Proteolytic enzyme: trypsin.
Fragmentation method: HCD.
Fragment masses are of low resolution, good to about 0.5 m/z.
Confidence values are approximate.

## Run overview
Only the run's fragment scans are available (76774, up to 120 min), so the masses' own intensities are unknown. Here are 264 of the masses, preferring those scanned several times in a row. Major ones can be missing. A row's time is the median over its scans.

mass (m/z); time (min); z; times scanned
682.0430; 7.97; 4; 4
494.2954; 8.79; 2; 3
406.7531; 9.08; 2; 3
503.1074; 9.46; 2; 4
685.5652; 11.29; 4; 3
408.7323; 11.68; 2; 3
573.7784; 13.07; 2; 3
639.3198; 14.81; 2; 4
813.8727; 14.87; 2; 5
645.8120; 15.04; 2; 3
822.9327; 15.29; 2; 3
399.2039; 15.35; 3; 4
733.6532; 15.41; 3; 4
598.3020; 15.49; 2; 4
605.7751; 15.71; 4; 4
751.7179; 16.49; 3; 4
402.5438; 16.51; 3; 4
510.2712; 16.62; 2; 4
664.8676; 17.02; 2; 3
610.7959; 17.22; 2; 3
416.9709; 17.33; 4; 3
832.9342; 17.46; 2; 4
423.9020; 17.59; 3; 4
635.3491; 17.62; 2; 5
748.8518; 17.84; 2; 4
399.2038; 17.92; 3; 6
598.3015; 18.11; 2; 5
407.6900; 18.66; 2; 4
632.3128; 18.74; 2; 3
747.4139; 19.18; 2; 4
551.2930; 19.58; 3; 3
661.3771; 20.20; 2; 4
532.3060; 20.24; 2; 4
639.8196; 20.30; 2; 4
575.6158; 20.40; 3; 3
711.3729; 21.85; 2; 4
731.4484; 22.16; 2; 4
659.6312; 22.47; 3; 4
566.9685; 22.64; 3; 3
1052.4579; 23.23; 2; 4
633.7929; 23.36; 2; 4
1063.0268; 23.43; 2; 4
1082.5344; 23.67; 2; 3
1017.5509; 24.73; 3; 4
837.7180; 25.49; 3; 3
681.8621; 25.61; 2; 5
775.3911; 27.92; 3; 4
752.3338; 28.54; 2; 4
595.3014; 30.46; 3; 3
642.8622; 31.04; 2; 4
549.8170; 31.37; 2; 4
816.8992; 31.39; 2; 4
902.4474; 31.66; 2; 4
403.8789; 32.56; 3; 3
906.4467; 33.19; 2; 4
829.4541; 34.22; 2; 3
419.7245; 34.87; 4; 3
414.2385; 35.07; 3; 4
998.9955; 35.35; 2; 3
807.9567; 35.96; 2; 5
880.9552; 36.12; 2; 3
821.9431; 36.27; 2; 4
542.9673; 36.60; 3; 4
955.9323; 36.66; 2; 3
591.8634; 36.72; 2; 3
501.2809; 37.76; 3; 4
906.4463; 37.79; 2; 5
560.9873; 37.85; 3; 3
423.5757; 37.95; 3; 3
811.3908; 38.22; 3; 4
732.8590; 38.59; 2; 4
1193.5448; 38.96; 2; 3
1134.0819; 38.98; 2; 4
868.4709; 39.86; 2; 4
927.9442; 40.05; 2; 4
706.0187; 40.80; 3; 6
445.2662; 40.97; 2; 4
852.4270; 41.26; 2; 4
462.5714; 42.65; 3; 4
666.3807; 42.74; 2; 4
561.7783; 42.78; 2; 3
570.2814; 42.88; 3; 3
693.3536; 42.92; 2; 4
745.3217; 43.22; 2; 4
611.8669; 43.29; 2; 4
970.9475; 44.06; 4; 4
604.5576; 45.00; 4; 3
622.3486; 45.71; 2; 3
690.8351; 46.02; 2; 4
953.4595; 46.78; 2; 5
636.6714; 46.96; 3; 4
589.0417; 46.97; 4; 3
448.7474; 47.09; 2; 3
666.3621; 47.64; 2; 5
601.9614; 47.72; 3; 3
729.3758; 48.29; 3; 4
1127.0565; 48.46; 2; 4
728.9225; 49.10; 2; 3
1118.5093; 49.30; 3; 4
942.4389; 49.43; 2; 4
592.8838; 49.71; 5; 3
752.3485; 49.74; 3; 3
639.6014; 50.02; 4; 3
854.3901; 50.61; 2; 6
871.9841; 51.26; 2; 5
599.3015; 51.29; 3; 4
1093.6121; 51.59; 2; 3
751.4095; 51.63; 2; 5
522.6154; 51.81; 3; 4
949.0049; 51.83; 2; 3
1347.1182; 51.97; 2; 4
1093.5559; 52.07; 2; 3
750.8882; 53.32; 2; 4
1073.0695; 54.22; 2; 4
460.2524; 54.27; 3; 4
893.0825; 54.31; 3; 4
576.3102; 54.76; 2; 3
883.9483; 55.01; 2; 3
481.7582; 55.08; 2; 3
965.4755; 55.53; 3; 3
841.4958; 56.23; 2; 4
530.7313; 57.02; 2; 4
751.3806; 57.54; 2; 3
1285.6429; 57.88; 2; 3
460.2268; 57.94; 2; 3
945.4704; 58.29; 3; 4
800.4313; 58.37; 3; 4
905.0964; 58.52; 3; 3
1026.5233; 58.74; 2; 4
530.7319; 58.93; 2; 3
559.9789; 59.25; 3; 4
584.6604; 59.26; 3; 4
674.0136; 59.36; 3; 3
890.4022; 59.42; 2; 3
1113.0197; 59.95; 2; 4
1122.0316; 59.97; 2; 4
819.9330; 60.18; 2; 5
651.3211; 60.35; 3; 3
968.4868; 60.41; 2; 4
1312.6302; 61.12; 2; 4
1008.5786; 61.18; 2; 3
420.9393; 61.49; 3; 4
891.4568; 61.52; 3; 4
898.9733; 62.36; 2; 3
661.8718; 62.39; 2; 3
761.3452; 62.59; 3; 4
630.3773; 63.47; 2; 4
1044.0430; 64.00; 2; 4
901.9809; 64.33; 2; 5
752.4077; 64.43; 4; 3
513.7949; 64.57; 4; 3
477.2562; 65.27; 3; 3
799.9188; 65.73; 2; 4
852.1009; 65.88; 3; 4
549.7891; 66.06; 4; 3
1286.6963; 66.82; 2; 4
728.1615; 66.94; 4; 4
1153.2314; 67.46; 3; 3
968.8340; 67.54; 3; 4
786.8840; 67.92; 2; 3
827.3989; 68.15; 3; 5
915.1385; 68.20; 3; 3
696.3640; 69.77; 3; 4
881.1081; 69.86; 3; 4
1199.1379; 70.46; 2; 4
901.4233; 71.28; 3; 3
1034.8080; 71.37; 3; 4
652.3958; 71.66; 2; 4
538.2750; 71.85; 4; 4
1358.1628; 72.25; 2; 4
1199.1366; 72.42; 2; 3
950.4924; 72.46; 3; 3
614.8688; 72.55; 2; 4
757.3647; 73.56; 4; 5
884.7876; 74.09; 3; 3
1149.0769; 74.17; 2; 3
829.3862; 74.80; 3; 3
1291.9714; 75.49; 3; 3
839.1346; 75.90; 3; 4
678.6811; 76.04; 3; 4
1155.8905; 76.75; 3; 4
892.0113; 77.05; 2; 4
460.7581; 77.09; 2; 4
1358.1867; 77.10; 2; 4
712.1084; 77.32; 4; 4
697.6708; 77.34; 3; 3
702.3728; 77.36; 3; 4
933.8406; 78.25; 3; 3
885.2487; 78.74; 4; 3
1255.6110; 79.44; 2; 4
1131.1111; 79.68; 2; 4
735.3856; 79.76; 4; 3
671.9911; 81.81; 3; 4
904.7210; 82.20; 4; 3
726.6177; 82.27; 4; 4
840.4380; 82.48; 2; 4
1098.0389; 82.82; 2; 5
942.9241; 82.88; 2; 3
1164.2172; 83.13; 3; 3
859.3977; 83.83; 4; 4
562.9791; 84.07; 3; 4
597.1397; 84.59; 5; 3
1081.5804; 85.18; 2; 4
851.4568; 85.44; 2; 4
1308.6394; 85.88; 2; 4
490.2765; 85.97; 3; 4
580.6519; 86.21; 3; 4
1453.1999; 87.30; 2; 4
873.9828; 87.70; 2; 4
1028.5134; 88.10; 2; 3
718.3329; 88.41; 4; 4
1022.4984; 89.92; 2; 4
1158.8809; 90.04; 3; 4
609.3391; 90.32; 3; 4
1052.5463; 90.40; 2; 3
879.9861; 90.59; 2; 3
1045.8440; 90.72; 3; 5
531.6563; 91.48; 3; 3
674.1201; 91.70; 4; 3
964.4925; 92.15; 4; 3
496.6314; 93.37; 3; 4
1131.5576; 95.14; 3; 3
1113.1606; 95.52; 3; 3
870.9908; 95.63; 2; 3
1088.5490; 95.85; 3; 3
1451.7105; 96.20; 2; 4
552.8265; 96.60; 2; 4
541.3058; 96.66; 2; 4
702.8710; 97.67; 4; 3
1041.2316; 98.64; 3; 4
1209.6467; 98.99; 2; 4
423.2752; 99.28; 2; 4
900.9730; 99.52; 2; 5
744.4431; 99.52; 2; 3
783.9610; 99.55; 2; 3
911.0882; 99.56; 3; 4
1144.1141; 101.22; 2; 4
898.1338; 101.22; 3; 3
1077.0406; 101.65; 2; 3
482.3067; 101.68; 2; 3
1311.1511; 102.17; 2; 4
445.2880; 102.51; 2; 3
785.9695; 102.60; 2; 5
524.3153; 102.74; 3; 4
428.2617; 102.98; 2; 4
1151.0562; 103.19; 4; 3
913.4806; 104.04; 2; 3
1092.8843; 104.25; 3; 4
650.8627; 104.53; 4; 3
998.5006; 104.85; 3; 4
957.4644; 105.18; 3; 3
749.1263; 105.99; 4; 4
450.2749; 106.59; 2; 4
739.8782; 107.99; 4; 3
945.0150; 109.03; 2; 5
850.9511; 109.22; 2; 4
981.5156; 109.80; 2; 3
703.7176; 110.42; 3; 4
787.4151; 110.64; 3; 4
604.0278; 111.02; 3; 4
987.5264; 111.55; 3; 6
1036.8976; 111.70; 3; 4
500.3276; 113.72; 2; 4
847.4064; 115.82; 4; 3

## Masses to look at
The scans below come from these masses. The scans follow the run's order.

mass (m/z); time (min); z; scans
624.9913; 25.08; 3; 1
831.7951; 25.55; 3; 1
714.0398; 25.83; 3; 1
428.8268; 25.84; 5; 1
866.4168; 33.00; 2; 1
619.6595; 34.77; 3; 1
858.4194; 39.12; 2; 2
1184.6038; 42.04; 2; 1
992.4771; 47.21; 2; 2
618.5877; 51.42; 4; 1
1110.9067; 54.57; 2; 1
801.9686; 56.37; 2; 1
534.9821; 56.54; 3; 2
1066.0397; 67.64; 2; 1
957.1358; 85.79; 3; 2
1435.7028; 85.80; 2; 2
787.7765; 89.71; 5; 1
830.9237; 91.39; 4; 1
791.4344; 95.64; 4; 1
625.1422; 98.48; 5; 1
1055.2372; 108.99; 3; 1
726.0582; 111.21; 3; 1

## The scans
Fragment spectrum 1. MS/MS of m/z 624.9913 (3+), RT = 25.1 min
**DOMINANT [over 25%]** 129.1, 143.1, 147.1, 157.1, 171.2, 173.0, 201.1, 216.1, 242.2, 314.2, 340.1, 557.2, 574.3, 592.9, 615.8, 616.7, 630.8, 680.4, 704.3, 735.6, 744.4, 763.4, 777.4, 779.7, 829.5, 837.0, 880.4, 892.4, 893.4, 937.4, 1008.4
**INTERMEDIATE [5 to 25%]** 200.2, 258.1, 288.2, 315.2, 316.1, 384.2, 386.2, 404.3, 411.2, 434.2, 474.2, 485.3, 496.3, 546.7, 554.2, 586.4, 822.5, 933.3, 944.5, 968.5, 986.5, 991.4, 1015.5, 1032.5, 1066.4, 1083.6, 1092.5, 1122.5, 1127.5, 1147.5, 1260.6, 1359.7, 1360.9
Annotated peaks:
157.1 y1-H2O
173.0 a2
201.1 b2
386.2 b4
496.3 b5-H2O
557.2 y5
574.3 y10++
630.8 y11++
680.4 y12++
704.3 y6
744.4 y13++
779.7 y14++
837.0 y15++
880.4 y16++
933.3 y8
1015.5 y9-NH3
1032.5 y9
1147.5 y10
1260.6 y11
1359.7 y12
Sequence: LSNAQVIDVTKM[+15.9949]PNNGR, 0.99

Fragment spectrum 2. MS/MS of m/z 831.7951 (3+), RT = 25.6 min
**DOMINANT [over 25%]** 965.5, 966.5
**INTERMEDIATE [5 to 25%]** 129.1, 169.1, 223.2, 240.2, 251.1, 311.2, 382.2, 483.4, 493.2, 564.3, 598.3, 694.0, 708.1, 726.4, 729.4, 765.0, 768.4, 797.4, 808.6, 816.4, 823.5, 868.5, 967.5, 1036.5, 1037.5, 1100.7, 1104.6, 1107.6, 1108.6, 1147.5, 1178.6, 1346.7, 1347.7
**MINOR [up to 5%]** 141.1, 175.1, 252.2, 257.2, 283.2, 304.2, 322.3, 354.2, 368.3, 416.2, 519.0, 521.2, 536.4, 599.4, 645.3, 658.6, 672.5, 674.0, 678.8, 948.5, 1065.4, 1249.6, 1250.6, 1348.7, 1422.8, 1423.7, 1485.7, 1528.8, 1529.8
Annotated peaks:
175.1 y1
223.2 a2
251.1 b2
304.2 b3-H2O
322.3 b3
483.4 y10++
493.2 b4
519.0 y11++
564.3 b5
598.3 y6
599.4 y6 M+1
674.0 y15++
694.0 b14++
726.4 y7
729.4 b15++
765.0 b16++
797.4 y8
868.5 y9
965.5 y10
966.5 y10 M+1
1036.5 y11
1037.5 y11 M+1
1107.6 y12
1108.6 y12 M+1
1147.5 b11
1249.6 y14
1346.7 y15
1347.7 y15 M+1
1528.8 b16
1529.8 b16 M+1
Sequence: HLAK[+43.0058]APAKESAPAAAAPAAQPALAAR, 0.55 / HLAKAPAK[+43.0058]ESAPAAAAPAAQPALAAR, 0.30

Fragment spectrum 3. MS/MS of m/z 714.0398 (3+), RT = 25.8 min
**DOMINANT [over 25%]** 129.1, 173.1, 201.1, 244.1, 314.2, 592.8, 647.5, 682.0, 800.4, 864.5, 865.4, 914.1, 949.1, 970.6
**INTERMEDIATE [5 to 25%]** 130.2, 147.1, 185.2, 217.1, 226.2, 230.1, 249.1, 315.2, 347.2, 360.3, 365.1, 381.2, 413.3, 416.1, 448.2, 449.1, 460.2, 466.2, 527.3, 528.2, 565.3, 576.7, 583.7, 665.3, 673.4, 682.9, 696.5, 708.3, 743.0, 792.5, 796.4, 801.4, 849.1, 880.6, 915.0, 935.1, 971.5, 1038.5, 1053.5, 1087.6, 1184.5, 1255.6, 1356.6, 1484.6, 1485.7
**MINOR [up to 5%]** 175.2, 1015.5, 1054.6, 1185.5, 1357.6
Annotated peaks:
129.1 y1-H2O
147.1 y1
173.1 a2
201.1 b2
226.2 y2-H2O
244.1 y2
314.2 b3
381.2 y3
413.3 b4
527.3 y8++
528.2 y4
576.7 y14+++
583.7 y9-H2O++
592.8 y9++
647.5 y16+++
665.3 y5
708.3 p-H2O+++
743.0 y12++
796.4 y6
800.4 y13++
864.5 y14++
880.6 b15++
914.1 y15++
949.1 b16++
970.6 y16++
1053.5 y8
1054.6 y8 M+1
1087.6 b10
1184.5 y9
1185.5 y9 M+1
1255.6 y10
1484.6 y12
1485.7 y12 M+1
Sequence: SILVKDTQAMKEMHFHPK, 0.99

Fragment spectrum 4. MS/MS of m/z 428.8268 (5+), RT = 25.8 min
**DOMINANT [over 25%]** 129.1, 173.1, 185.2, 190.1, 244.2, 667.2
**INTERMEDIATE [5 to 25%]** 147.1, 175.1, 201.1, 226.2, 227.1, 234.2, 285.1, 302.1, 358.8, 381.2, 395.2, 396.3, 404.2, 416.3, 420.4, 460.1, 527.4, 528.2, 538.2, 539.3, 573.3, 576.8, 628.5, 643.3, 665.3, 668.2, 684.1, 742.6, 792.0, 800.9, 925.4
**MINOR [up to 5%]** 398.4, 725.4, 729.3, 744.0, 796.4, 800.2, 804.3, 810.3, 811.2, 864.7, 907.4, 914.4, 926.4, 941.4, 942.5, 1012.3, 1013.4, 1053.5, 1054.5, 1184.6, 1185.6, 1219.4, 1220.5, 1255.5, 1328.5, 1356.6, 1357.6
Same neutral mass as scan 3, in a different charge state and at about the same time. Recurring here: that scan's y5, y6, y8, y8++, y9, y10, y14++ and y14+++.
Annotated peaks:
129.1 y1-H2O
147.1 y1
173.1 a2
201.1 b2
226.2 y2-H2O
244.2 y2
381.2 y3
395.2 b4-H2O
527.4 y8++
538.2 b14+++
576.8 y14+++
665.3 y5
796.4 y6
864.7 y14++
925.4 y7
926.4 y7 M+1
1053.5 y8
1054.5 y8 M+1
1184.6 y9
1185.6 y9 M+1
1255.5 y10
Sequence: SILVKDTQAMKEMHFHPK, 0.99

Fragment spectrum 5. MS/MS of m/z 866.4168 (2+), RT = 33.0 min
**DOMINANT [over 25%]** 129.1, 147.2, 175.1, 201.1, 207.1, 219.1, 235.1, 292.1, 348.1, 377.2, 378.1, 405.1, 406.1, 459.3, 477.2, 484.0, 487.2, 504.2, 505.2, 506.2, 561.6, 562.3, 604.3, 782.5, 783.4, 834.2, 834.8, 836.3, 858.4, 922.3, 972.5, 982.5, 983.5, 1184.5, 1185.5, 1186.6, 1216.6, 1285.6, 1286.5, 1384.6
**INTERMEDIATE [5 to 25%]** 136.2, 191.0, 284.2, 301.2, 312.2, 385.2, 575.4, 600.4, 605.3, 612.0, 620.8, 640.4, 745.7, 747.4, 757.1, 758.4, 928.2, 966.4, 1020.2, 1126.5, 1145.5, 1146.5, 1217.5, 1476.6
Annotated peaks:
129.1 y1-H2O
136.2 immonium Y
147.2 y1
191.0 a2
201.1 b2-H2O
219.1 b2
348.1 b3
487.2 y7++
758.4 y5
972.5 y7
1184.5 y9
1185.5 y9 M+1
1285.6 y10
1286.5 y10 M+1
1384.6 y11
Sequence: M[+15.9949]AEVTPDTIRYYEK, 0.99

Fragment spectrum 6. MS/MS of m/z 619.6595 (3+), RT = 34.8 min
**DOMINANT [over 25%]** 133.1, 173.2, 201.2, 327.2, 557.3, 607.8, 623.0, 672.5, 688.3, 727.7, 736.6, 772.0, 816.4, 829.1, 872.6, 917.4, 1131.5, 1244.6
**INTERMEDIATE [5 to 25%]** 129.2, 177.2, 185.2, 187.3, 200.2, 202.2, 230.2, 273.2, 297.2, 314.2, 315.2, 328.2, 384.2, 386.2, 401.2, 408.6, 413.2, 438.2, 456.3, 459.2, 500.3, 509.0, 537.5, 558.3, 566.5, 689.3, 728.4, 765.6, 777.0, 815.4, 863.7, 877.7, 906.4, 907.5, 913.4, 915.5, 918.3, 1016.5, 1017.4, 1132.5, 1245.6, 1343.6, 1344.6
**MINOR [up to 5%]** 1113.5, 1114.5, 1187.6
Against scan 1, the neutral mass is about 16.00 Da lighter. The peaks in common include scan 1's b2, b4 and y5. Shifted by that mass, divided by the ion's charge: that scan's y6 to 688.3, y8 to 917.4, y9 to 1016.5, y10 to 1131.5, y10++ to 566.5.
Annotated peaks:
173.2 a2
201.2 b2
297.2 b3-H2O
386.2 b4
459.2 y8++
509.0 y9++
557.3 y5
558.3 y5 M+1
566.5 y10++
623.0 y11++
672.5 y12++
688.3 y6
689.3 y6 M+1
736.6 y13++
772.0 y14++
816.4 y7
829.1 y15++
872.6 y16++
917.4 y8
918.3 y8 M+1
1016.5 y9
1017.4 y9 M+1
1113.5 y10-H2O
1131.5 y10
1132.5 y10 M+1
1244.6 y11
1245.6 y11 M+1
1343.6 y12
1344.6 y12 M+1
Sequence: LSNAQVIDVTKMPNNGR, 0.99

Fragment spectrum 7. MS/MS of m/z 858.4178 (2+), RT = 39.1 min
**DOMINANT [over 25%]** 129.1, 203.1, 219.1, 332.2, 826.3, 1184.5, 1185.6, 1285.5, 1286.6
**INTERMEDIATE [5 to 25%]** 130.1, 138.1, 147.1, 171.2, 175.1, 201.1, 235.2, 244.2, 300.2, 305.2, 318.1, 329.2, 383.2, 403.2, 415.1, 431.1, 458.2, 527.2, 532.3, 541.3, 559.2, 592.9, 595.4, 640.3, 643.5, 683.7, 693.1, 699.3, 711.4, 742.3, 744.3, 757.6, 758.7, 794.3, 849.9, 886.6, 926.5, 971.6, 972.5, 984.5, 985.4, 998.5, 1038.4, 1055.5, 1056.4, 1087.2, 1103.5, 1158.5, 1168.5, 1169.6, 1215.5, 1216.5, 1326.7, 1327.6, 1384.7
Against scan 5, this peptide measures about 16.00 Da lighter. Shared peaks include that scan's y1, y7, y9, y10 and y11. Moved by the same mass: scan 5's b2 to 203.1, b3 to 332.2.
Annotated peaks:
129.1 y1-H2O
147.1 y1
175.1 a2
203.1 b2
332.2 b3
403.2 a4
431.1 b4
532.3 b5
592.9 y9++
643.5 y10++
693.1 y11++
744.3 b7
757.6 y12++
972.5 y7
1184.5 y9
1185.6 y9 M+1
1285.5 y10
1286.6 y10 M+1
1384.7 y11
Sequence: MAEVTPDTIRYYEK, 0.99

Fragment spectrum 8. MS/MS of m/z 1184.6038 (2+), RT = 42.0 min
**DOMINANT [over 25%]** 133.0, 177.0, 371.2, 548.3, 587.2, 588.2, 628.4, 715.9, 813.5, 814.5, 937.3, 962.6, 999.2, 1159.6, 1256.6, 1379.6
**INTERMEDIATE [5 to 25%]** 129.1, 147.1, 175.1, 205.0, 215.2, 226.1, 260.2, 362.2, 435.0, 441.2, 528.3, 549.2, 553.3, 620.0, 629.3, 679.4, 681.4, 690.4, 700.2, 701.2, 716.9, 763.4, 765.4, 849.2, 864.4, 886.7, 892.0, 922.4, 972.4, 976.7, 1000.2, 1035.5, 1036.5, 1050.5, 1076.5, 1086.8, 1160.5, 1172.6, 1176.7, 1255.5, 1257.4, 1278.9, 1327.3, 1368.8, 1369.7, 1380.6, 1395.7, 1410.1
Annotated peaks:
129.1 y1-H2O
147.1 y1
362.2 y4
553.3 b5
587.2 y6
588.2 y6 M+1
700.2 b6 or y7
972.4 y10
976.7 y19++
999.2 b9
1000.2 b9 M+1
1076.5 y21++
1172.6 y12
1368.8 y14
1395.7 b13
Sequence: SQTVHFQGNPVTVANSIPQAGSK with an M+1 precursor, 0.55

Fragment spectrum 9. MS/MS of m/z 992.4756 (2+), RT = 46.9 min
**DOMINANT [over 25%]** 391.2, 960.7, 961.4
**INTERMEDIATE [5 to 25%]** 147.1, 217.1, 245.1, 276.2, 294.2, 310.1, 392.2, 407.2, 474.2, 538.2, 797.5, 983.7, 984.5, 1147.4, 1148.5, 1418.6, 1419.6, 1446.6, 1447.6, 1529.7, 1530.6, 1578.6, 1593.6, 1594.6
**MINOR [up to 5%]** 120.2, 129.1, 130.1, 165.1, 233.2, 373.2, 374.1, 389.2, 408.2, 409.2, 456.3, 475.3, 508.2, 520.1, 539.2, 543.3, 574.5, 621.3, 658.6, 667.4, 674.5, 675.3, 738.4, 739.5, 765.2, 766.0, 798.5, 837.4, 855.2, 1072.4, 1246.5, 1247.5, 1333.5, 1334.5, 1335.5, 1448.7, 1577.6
Annotated peaks:
129.1 y1-H2O
147.1 y1
276.2 b2
310.1 y2
373.2 b3-H2O
389.2 y3-H2O
391.2 b3
392.2 b3 M+1
407.2 y3
408.2 y3 M+1
520.1 b4
538.2 y4
539.2 y4 M+1
621.3 a5
738.4 y6
739.5 y6 M+1
797.5 y13++
837.4 y7
1147.4 b9
1246.5 b10
1247.5 b10 M+1
1333.5 b11
1334.5 b11 M+1
1446.6 b12
1577.6 b13
1578.6 b13 M+1
1593.6 y13
1594.6 y13 M+1
Sequence: FQDEEVQRDVSIMPYK, 0.85

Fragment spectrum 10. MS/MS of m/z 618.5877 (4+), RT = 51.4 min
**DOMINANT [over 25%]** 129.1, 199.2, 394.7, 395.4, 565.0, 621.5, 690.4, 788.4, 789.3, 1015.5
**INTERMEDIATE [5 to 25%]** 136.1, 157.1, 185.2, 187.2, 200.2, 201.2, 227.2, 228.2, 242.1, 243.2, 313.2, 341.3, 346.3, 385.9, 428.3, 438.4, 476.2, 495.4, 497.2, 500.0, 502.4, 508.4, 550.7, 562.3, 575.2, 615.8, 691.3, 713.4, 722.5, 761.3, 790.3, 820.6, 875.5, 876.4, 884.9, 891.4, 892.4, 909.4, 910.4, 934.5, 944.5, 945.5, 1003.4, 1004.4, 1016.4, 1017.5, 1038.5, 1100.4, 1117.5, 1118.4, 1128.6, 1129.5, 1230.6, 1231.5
Annotated peaks:
129.1 y1-H2O
394.7 y7++
438.4 b8++
476.2 b4
502.4 b9++
508.4 y10++
562.3 y5
565.0 y11++
615.8 b11++
621.5 y12++
690.4 b6
691.3 y6
761.3 b7
788.4 y7
789.3 y7 M+1
875.5 b8
876.4 b8 M+1
891.4 y17++ or b17++
944.5 y9
945.5 y9 M+1
1003.4 b9
1004.4 b9 M+1
1015.5 y10
1016.4 y10 M+1
1100.4 b10-NH3
1117.5 b10
1118.4 b10 M+1
1128.6 y11
1129.5 y11 M+1
1230.6 b11
1231.5 b11 M+1
Sequence: GDFRITANQNLIIAGVPESEKAK, 0.99

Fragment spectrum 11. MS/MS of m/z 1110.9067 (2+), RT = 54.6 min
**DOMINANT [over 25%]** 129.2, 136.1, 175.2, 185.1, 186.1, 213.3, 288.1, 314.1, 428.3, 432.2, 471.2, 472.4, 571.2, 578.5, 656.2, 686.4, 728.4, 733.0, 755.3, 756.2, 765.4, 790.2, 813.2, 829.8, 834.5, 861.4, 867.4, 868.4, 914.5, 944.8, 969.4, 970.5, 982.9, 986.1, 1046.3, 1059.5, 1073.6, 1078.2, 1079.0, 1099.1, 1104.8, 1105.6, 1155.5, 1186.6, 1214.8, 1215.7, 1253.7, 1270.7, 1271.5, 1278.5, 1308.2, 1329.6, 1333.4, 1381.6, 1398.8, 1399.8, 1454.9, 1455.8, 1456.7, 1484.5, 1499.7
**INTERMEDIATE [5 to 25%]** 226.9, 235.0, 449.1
Annotated peaks: no assignments
Sequence: unknown

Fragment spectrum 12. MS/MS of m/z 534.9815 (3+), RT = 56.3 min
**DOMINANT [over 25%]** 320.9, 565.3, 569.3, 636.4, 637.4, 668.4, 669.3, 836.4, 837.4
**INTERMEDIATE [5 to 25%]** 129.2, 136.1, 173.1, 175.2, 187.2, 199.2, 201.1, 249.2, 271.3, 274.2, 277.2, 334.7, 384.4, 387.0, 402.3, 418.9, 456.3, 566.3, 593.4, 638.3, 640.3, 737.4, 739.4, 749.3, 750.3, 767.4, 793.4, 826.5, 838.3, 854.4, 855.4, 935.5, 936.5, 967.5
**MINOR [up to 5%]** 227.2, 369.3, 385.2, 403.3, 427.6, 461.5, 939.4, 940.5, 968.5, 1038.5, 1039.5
Annotated peaks:
136.1 immonium Y
175.2 y1
274.2 y2
334.7 b6++
384.4 b7++
402.3 y3
403.3 y3 M+1
418.9 y7++ or b8-H2O++
427.6 b8++
456.3 b4
565.3 y4
566.3 y4 M+1
569.3 b5
636.4 y5
637.4 y5 M+1
640.3 a6
668.4 b6
669.3 b6 M+1
749.3 y6
750.3 y6 M+1
767.4 b7
836.4 y7
837.4 y7 M+1
854.4 b8
855.4 b8 M+1
935.5 y8
936.5 y8 M+1
967.5 b9
968.5 b9 M+1
1038.5 b10
1039.5 b10 M+1
Sequence: [+42.0106]-VAKDLVVSLAYQVR, 0.55 / VAK[+42.0106]DLVVSLAYQVR, 0.10

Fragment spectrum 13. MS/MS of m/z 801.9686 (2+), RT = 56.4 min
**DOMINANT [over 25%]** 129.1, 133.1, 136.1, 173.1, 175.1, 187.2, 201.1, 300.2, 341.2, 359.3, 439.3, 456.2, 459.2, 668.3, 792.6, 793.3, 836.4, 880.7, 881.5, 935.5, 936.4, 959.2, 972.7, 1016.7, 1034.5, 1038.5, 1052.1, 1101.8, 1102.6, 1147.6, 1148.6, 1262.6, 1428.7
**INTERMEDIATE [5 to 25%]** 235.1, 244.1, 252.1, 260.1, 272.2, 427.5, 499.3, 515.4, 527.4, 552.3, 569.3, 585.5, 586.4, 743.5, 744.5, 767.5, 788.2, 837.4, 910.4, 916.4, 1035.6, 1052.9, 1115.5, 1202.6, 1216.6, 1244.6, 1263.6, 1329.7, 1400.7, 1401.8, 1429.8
Annotated peaks:
136.1 immonium Y
175.1 y1
341.2 b3
439.3 b4-NH3
456.2 b4
459.2 y8-H2O++
552.3 b5-NH3
569.3 b5
668.3 b6
767.5 b7
793.3 p-H2O++
836.4 y7
935.5 y8
936.4 y8 M+1
1034.5 y9
1035.6 y9 M+1
1038.5 b10
1147.6 y10
1148.6 y10 M+1
1244.6 y11-H2O
1262.6 y11
1263.6 y11 M+1
1329.7 b12
1400.7 a13
1428.7 b13
1429.8 b13 M+1
Sequence: [+42.0106]-VAKDLVVSLAYQVR, 0.45 / VAK[+42.0106]DLVVSLAYQVR, 0.35

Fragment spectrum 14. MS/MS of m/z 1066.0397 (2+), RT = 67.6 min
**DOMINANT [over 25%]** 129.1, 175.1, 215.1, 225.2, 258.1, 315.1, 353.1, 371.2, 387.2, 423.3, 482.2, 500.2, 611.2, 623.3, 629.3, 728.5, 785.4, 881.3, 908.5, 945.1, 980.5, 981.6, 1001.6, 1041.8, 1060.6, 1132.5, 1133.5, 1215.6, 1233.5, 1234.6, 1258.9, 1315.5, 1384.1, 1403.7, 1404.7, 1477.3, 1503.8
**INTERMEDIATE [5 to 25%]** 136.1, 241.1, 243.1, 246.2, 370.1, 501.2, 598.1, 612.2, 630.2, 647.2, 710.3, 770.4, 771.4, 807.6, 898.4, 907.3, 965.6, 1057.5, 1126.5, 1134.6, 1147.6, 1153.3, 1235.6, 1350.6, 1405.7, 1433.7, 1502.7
Annotated peaks:
129.1 y1-H2O
215.1 a2
225.2 b2-H2O
243.1 b2
258.1 y2-H2O
353.1 b3-H2O
371.2 b3
423.3 y3
482.2 b4-H2O
500.2 b4
611.2 b5-H2O
623.3 y5
629.3 b5
710.3 b6-H2O
728.5 b6
770.4 y6
785.4 b7
807.6 y14-H2O++
881.3 b8-NH3
898.4 b8
907.3 y7
945.1 y16++
1001.6 y17++
1132.5 y9
1133.5 y9 M+1
1233.5 y10
1234.6 y10 M+1
1403.7 y12
1404.7 y12 M+1
1502.7 y13
1503.8 y13 M+1
Sequence: ELQEEVGITPQHFSLFEK, 0.99

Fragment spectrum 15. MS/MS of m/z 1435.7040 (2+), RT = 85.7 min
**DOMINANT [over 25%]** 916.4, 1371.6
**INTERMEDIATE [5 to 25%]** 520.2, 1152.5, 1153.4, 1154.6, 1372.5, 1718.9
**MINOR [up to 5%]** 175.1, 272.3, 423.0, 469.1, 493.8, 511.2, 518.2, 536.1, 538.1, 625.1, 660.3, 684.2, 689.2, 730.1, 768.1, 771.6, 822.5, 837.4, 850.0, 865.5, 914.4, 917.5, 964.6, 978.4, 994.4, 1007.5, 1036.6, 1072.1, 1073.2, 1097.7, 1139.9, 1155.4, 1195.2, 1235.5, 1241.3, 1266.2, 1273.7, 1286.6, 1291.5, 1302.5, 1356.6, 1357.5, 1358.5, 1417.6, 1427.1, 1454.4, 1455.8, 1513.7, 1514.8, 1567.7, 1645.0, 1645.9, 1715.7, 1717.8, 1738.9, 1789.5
Annotated peaks:
511.2 b5
520.2 y4-H2O
538.1 y4
837.4 a8
865.5 b8
916.4 y16++
1152.5 y10
1153.4 y10 M+1
1154.6 b11
1155.4 b11 M+1
1273.7 a12
1356.6 y12
1357.5 y12 M+1
1455.8 y13
1513.7 b14
1715.7 y15
1717.8 b16
Sequence: AARPDIQISSDFIVGFPGETTEDFEK with an M+1 precursor, 0.90

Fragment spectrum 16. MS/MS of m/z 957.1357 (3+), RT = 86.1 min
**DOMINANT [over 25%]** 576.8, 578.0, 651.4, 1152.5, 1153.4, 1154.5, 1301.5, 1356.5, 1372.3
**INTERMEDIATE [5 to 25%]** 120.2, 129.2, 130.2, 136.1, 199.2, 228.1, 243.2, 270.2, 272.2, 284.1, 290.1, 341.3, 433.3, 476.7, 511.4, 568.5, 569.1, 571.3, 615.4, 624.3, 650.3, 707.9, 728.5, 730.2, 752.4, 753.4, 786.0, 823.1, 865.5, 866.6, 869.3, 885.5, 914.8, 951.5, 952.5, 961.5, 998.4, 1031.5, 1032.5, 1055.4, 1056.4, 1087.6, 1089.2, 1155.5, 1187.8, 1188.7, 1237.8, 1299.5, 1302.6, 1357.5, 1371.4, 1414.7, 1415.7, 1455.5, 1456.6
Annotated peaks:
120.2 immonium F
433.3 b8++
476.7 b9++
511.4 b5 or b10-H2O++
576.8 y10++
624.3 b6
650.3 y11++ or y5-NH3
651.4 b12++
707.9 b13++
728.5 y13++
752.4 b7
753.4 b7 M+1
786.0 b15++
865.5 b8
866.6 b8 M+1
869.3 y7
952.5 b9
998.4 y8
1055.4 y9
1056.4 y9 M+1
1152.5 y10
1153.4 y10 M+1
1237.8 y22++
1299.5 y11
1301.5 b12
1302.6 b12 M+1
1356.5 y12
1357.5 y12 M+1
1414.7 b13
1415.7 b13 M+1
1455.5 y13
1456.6 y13 M+1
Sequence: AARPDIQISSDFIVGFPGETTEDFEK, 0.99

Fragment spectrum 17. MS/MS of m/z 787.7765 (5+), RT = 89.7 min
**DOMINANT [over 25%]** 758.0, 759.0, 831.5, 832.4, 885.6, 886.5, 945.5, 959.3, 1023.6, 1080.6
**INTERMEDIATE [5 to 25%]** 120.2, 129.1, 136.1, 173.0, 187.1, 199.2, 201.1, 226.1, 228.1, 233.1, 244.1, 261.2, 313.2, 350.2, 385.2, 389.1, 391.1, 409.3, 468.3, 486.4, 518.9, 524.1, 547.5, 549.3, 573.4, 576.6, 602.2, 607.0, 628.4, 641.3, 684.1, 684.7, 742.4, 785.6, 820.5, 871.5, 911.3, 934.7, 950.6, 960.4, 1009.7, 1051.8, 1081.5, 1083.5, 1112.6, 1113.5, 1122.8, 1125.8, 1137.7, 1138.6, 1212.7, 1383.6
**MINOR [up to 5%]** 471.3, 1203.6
Annotated peaks:
120.2 immonium F
136.1 immonium Y
261.2 b2-H2O
313.2 y3-H2O
385.2 y4-NH3
471.3 y5-H2O
518.9 y9++
576.6 y10++ or b10-H2O++
602.2 y6
758.0 y13++
785.6 b14++
831.5 y14++
885.6 b16++
945.5 y16++
959.3 b17++
1023.6 b18++
1083.5 y18++
1137.7 b20++
Sequence: M[+15.9949]MRPGEPPTREAAESLFEN[+0.9840]LFFSEDRYDLSAVGR, 0.30 / M[+15.9949]MRPGEPPTREAAESLFENLFFSEDRYDLSAVGR with an M+1 precursor, 0.10

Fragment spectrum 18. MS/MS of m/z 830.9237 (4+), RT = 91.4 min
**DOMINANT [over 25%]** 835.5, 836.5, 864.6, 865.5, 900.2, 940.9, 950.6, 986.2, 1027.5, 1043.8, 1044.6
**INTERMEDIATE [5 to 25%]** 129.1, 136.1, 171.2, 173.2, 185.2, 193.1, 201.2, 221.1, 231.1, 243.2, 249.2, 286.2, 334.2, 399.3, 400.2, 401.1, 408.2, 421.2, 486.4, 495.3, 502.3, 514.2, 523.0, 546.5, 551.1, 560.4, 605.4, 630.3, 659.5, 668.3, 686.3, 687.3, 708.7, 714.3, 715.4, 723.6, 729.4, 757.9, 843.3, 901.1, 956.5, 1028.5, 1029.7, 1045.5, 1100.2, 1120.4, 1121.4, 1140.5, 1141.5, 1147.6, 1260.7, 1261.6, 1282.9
Annotated peaks:
231.1 b2
495.3 b9++
708.7 y12++
714.3 y6-NH3
715.4 y6-NH3 M+1
757.9 y13++
835.5 b7
864.6 y16++
900.2 y17++
950.6 y18++
986.2 y19++
1043.8 y20++
1100.2 y21++
1120.4 b10
1121.4 b10 M+1
Sequence: TETKDFLPGMLDATAGGVVQADEQLLESARR with an M+2 precursor, 0.90

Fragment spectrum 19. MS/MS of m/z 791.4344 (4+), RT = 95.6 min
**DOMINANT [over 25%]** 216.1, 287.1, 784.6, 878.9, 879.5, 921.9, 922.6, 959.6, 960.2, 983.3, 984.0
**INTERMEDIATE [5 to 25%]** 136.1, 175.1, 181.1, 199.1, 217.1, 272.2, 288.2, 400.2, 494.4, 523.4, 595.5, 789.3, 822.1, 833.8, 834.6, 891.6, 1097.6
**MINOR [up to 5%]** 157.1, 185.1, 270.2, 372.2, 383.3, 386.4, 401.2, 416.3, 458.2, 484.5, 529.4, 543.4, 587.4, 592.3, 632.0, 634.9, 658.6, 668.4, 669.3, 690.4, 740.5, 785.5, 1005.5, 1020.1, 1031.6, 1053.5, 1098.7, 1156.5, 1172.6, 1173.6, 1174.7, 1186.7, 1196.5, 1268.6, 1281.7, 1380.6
Annotated peaks:
175.1 y1
199.1 b2-NH3
216.1 b2
270.2 b3-NH3
272.2 y4++
287.1 b3
372.2 a4
386.4 y6++
400.2 b4
401.2 b4 M+1
494.4 y8++
529.4 b5
543.4 y4
634.9 b12++
784.6 y14++
789.3 y21+++ or b15-H2O++
822.1 y22+++
833.8 y15++
878.9 y24+++
891.6 y16++
921.9 y25+++
959.6 y26+++
983.3 y27+++
1005.5 y18++
1268.6 b12
Sequence: SQAIEGLVK[+42.0106]ANDIDVPAALIDSEIDVLRR, 0.35

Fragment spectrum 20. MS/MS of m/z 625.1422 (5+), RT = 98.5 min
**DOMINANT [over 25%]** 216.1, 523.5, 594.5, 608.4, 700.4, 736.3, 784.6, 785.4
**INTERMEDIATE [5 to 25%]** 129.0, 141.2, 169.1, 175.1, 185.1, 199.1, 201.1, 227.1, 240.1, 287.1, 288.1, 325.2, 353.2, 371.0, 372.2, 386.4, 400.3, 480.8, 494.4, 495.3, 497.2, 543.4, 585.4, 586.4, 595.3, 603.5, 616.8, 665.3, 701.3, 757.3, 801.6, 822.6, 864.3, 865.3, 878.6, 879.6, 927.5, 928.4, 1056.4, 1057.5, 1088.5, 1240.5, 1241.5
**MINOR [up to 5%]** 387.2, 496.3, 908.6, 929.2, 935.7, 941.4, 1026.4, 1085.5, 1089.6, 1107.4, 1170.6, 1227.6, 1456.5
Annotated peaks:
175.1 y1
199.1 b2-NH3
216.1 b2
287.1 b3
386.4 y6++
400.3 b4
494.4 y8++
523.5 y14+++
543.4 y4
594.5 y16+++
608.4 y10++
700.4 y12++
736.3 y13++
784.6 y14++
908.6 b9-H2O
1085.5 y9-NH3
1227.6 b12
Sequence: SQAIEGLVKAN[+0.9840]DIDVPAALIDSEIDVLRR, 0.80 / SQAIEGLVKANDIDVPAALIDSEIDVLRR with an M+1 precursor, 0.10

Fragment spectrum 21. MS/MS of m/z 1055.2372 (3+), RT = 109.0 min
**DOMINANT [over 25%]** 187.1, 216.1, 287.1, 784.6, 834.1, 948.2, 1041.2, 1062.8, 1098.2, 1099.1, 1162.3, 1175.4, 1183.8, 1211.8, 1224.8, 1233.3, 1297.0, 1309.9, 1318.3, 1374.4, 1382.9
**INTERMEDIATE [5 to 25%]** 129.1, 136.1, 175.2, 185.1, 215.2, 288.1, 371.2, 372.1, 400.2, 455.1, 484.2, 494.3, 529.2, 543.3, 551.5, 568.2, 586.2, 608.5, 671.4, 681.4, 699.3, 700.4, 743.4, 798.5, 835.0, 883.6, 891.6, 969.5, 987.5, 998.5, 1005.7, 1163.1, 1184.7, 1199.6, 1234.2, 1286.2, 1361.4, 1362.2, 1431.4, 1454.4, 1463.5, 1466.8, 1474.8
Annotated peaks:
175.2 y1
216.1 b2
287.1 b3
400.2 b4
494.3 y8++
529.2 b5
543.3 y4
568.2 b6-H2O
586.2 b6
608.5 y10++
681.4 b7-H2O
699.3 b7
700.4 b7 M+1
784.6 y14++
798.5 b8
834.1 y15++
891.6 y16++
948.2 y17++
969.5 b9
987.5 y8
1005.7 y18++
1062.8 y19++
1098.2 y20++
1183.8 y21++
1233.3 y22++
1318.3 y24++
1474.8 y27++
Sequence: SQAIEGLVK[+43.0058]ANDIDVPAALIDSEIDVLRR, 0.90

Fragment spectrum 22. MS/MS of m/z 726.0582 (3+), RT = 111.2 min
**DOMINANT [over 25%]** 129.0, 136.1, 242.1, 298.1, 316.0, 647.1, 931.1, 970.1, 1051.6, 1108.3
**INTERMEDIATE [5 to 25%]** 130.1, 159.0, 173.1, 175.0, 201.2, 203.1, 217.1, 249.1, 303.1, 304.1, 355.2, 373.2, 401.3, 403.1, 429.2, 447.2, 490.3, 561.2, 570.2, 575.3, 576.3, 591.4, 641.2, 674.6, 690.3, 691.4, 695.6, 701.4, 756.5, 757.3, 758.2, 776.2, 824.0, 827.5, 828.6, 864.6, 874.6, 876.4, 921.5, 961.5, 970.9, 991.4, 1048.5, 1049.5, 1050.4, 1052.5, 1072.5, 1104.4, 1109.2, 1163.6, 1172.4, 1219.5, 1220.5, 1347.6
Annotated peaks:
129.0 y1-H2O
175.0 a2
203.1 b2
298.1 b3-H2O
316.0 b3
429.2 b4
490.3 y4
591.4 y5
674.6 y12++
690.3 y6
691.4 y6 M+1
824.0 y15++
874.6 y16++
876.4 y8
931.1 y17++
991.4 y9
1072.5 b10
1104.4 y10
1219.5 y11
1220.5 y11 M+1
1347.6 y12
Sequence: DSILTTVVKDIDGEVTTLEK, 0.99

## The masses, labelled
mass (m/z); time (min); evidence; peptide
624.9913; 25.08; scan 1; LSNAQVIDVTKM[+15.9949]PNNGR
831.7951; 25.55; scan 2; HLAK[+43.0058]APAKESAPAAAAPAAQPALAAR (site uncertain)
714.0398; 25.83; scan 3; SILVKDTQAMKEMHFHPK
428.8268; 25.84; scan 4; SILVKDTQAMKEMHFHPK
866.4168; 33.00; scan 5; M[+15.9949]AEVTPDTIRYYEK
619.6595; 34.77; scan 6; LSNAQVIDVTKMPNNGR
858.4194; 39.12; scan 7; MAEVTPDTIRYYEK
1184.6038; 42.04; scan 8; SQTVHFQGNPVTVANSIPQAGSK with an M+1 precursor (uncertain)
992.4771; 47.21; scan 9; FQDEEVQRDVSIMPYK
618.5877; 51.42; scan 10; GDFRITANQNLIIAGVPESEKAK
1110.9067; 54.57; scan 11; unlabelled
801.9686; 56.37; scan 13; [+42.0106]-VAKDLVVSLAYQVR (only a guess)
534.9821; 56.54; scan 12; [+42.0106]-VAKDLVVSLAYQVR (uncertain)
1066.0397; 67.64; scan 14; ELQEEVGITPQHFSLFEK
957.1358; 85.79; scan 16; AARPDIQISSDFIVGFPGETTEDFEK
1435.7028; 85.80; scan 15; AARPDIQISSDFIVGFPGETTEDFEK with an M+1 precursor
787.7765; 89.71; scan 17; M[+15.9949]MRPGEPPTREAAESLFEN[+0.9840]LFFSEDRYDLSAVGR (only a guess)
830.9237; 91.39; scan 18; TETKDFLPGMLDATAGGVVQADEQLLESARR with an M+2 precursor
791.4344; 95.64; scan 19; SQAIEGLVK[+42.0106]ANDIDVPAALIDSEIDVLRR (only a guess)
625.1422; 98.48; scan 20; SQAIEGLVKAN[+0.9840]DIDVPAALIDSEIDVLRR (uncertain)
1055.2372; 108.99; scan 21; SQAIEGLVK[+43.0058]ANDIDVPAALIDSEIDVLRR
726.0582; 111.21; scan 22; DSILTTVVKDIDGEVTTLEK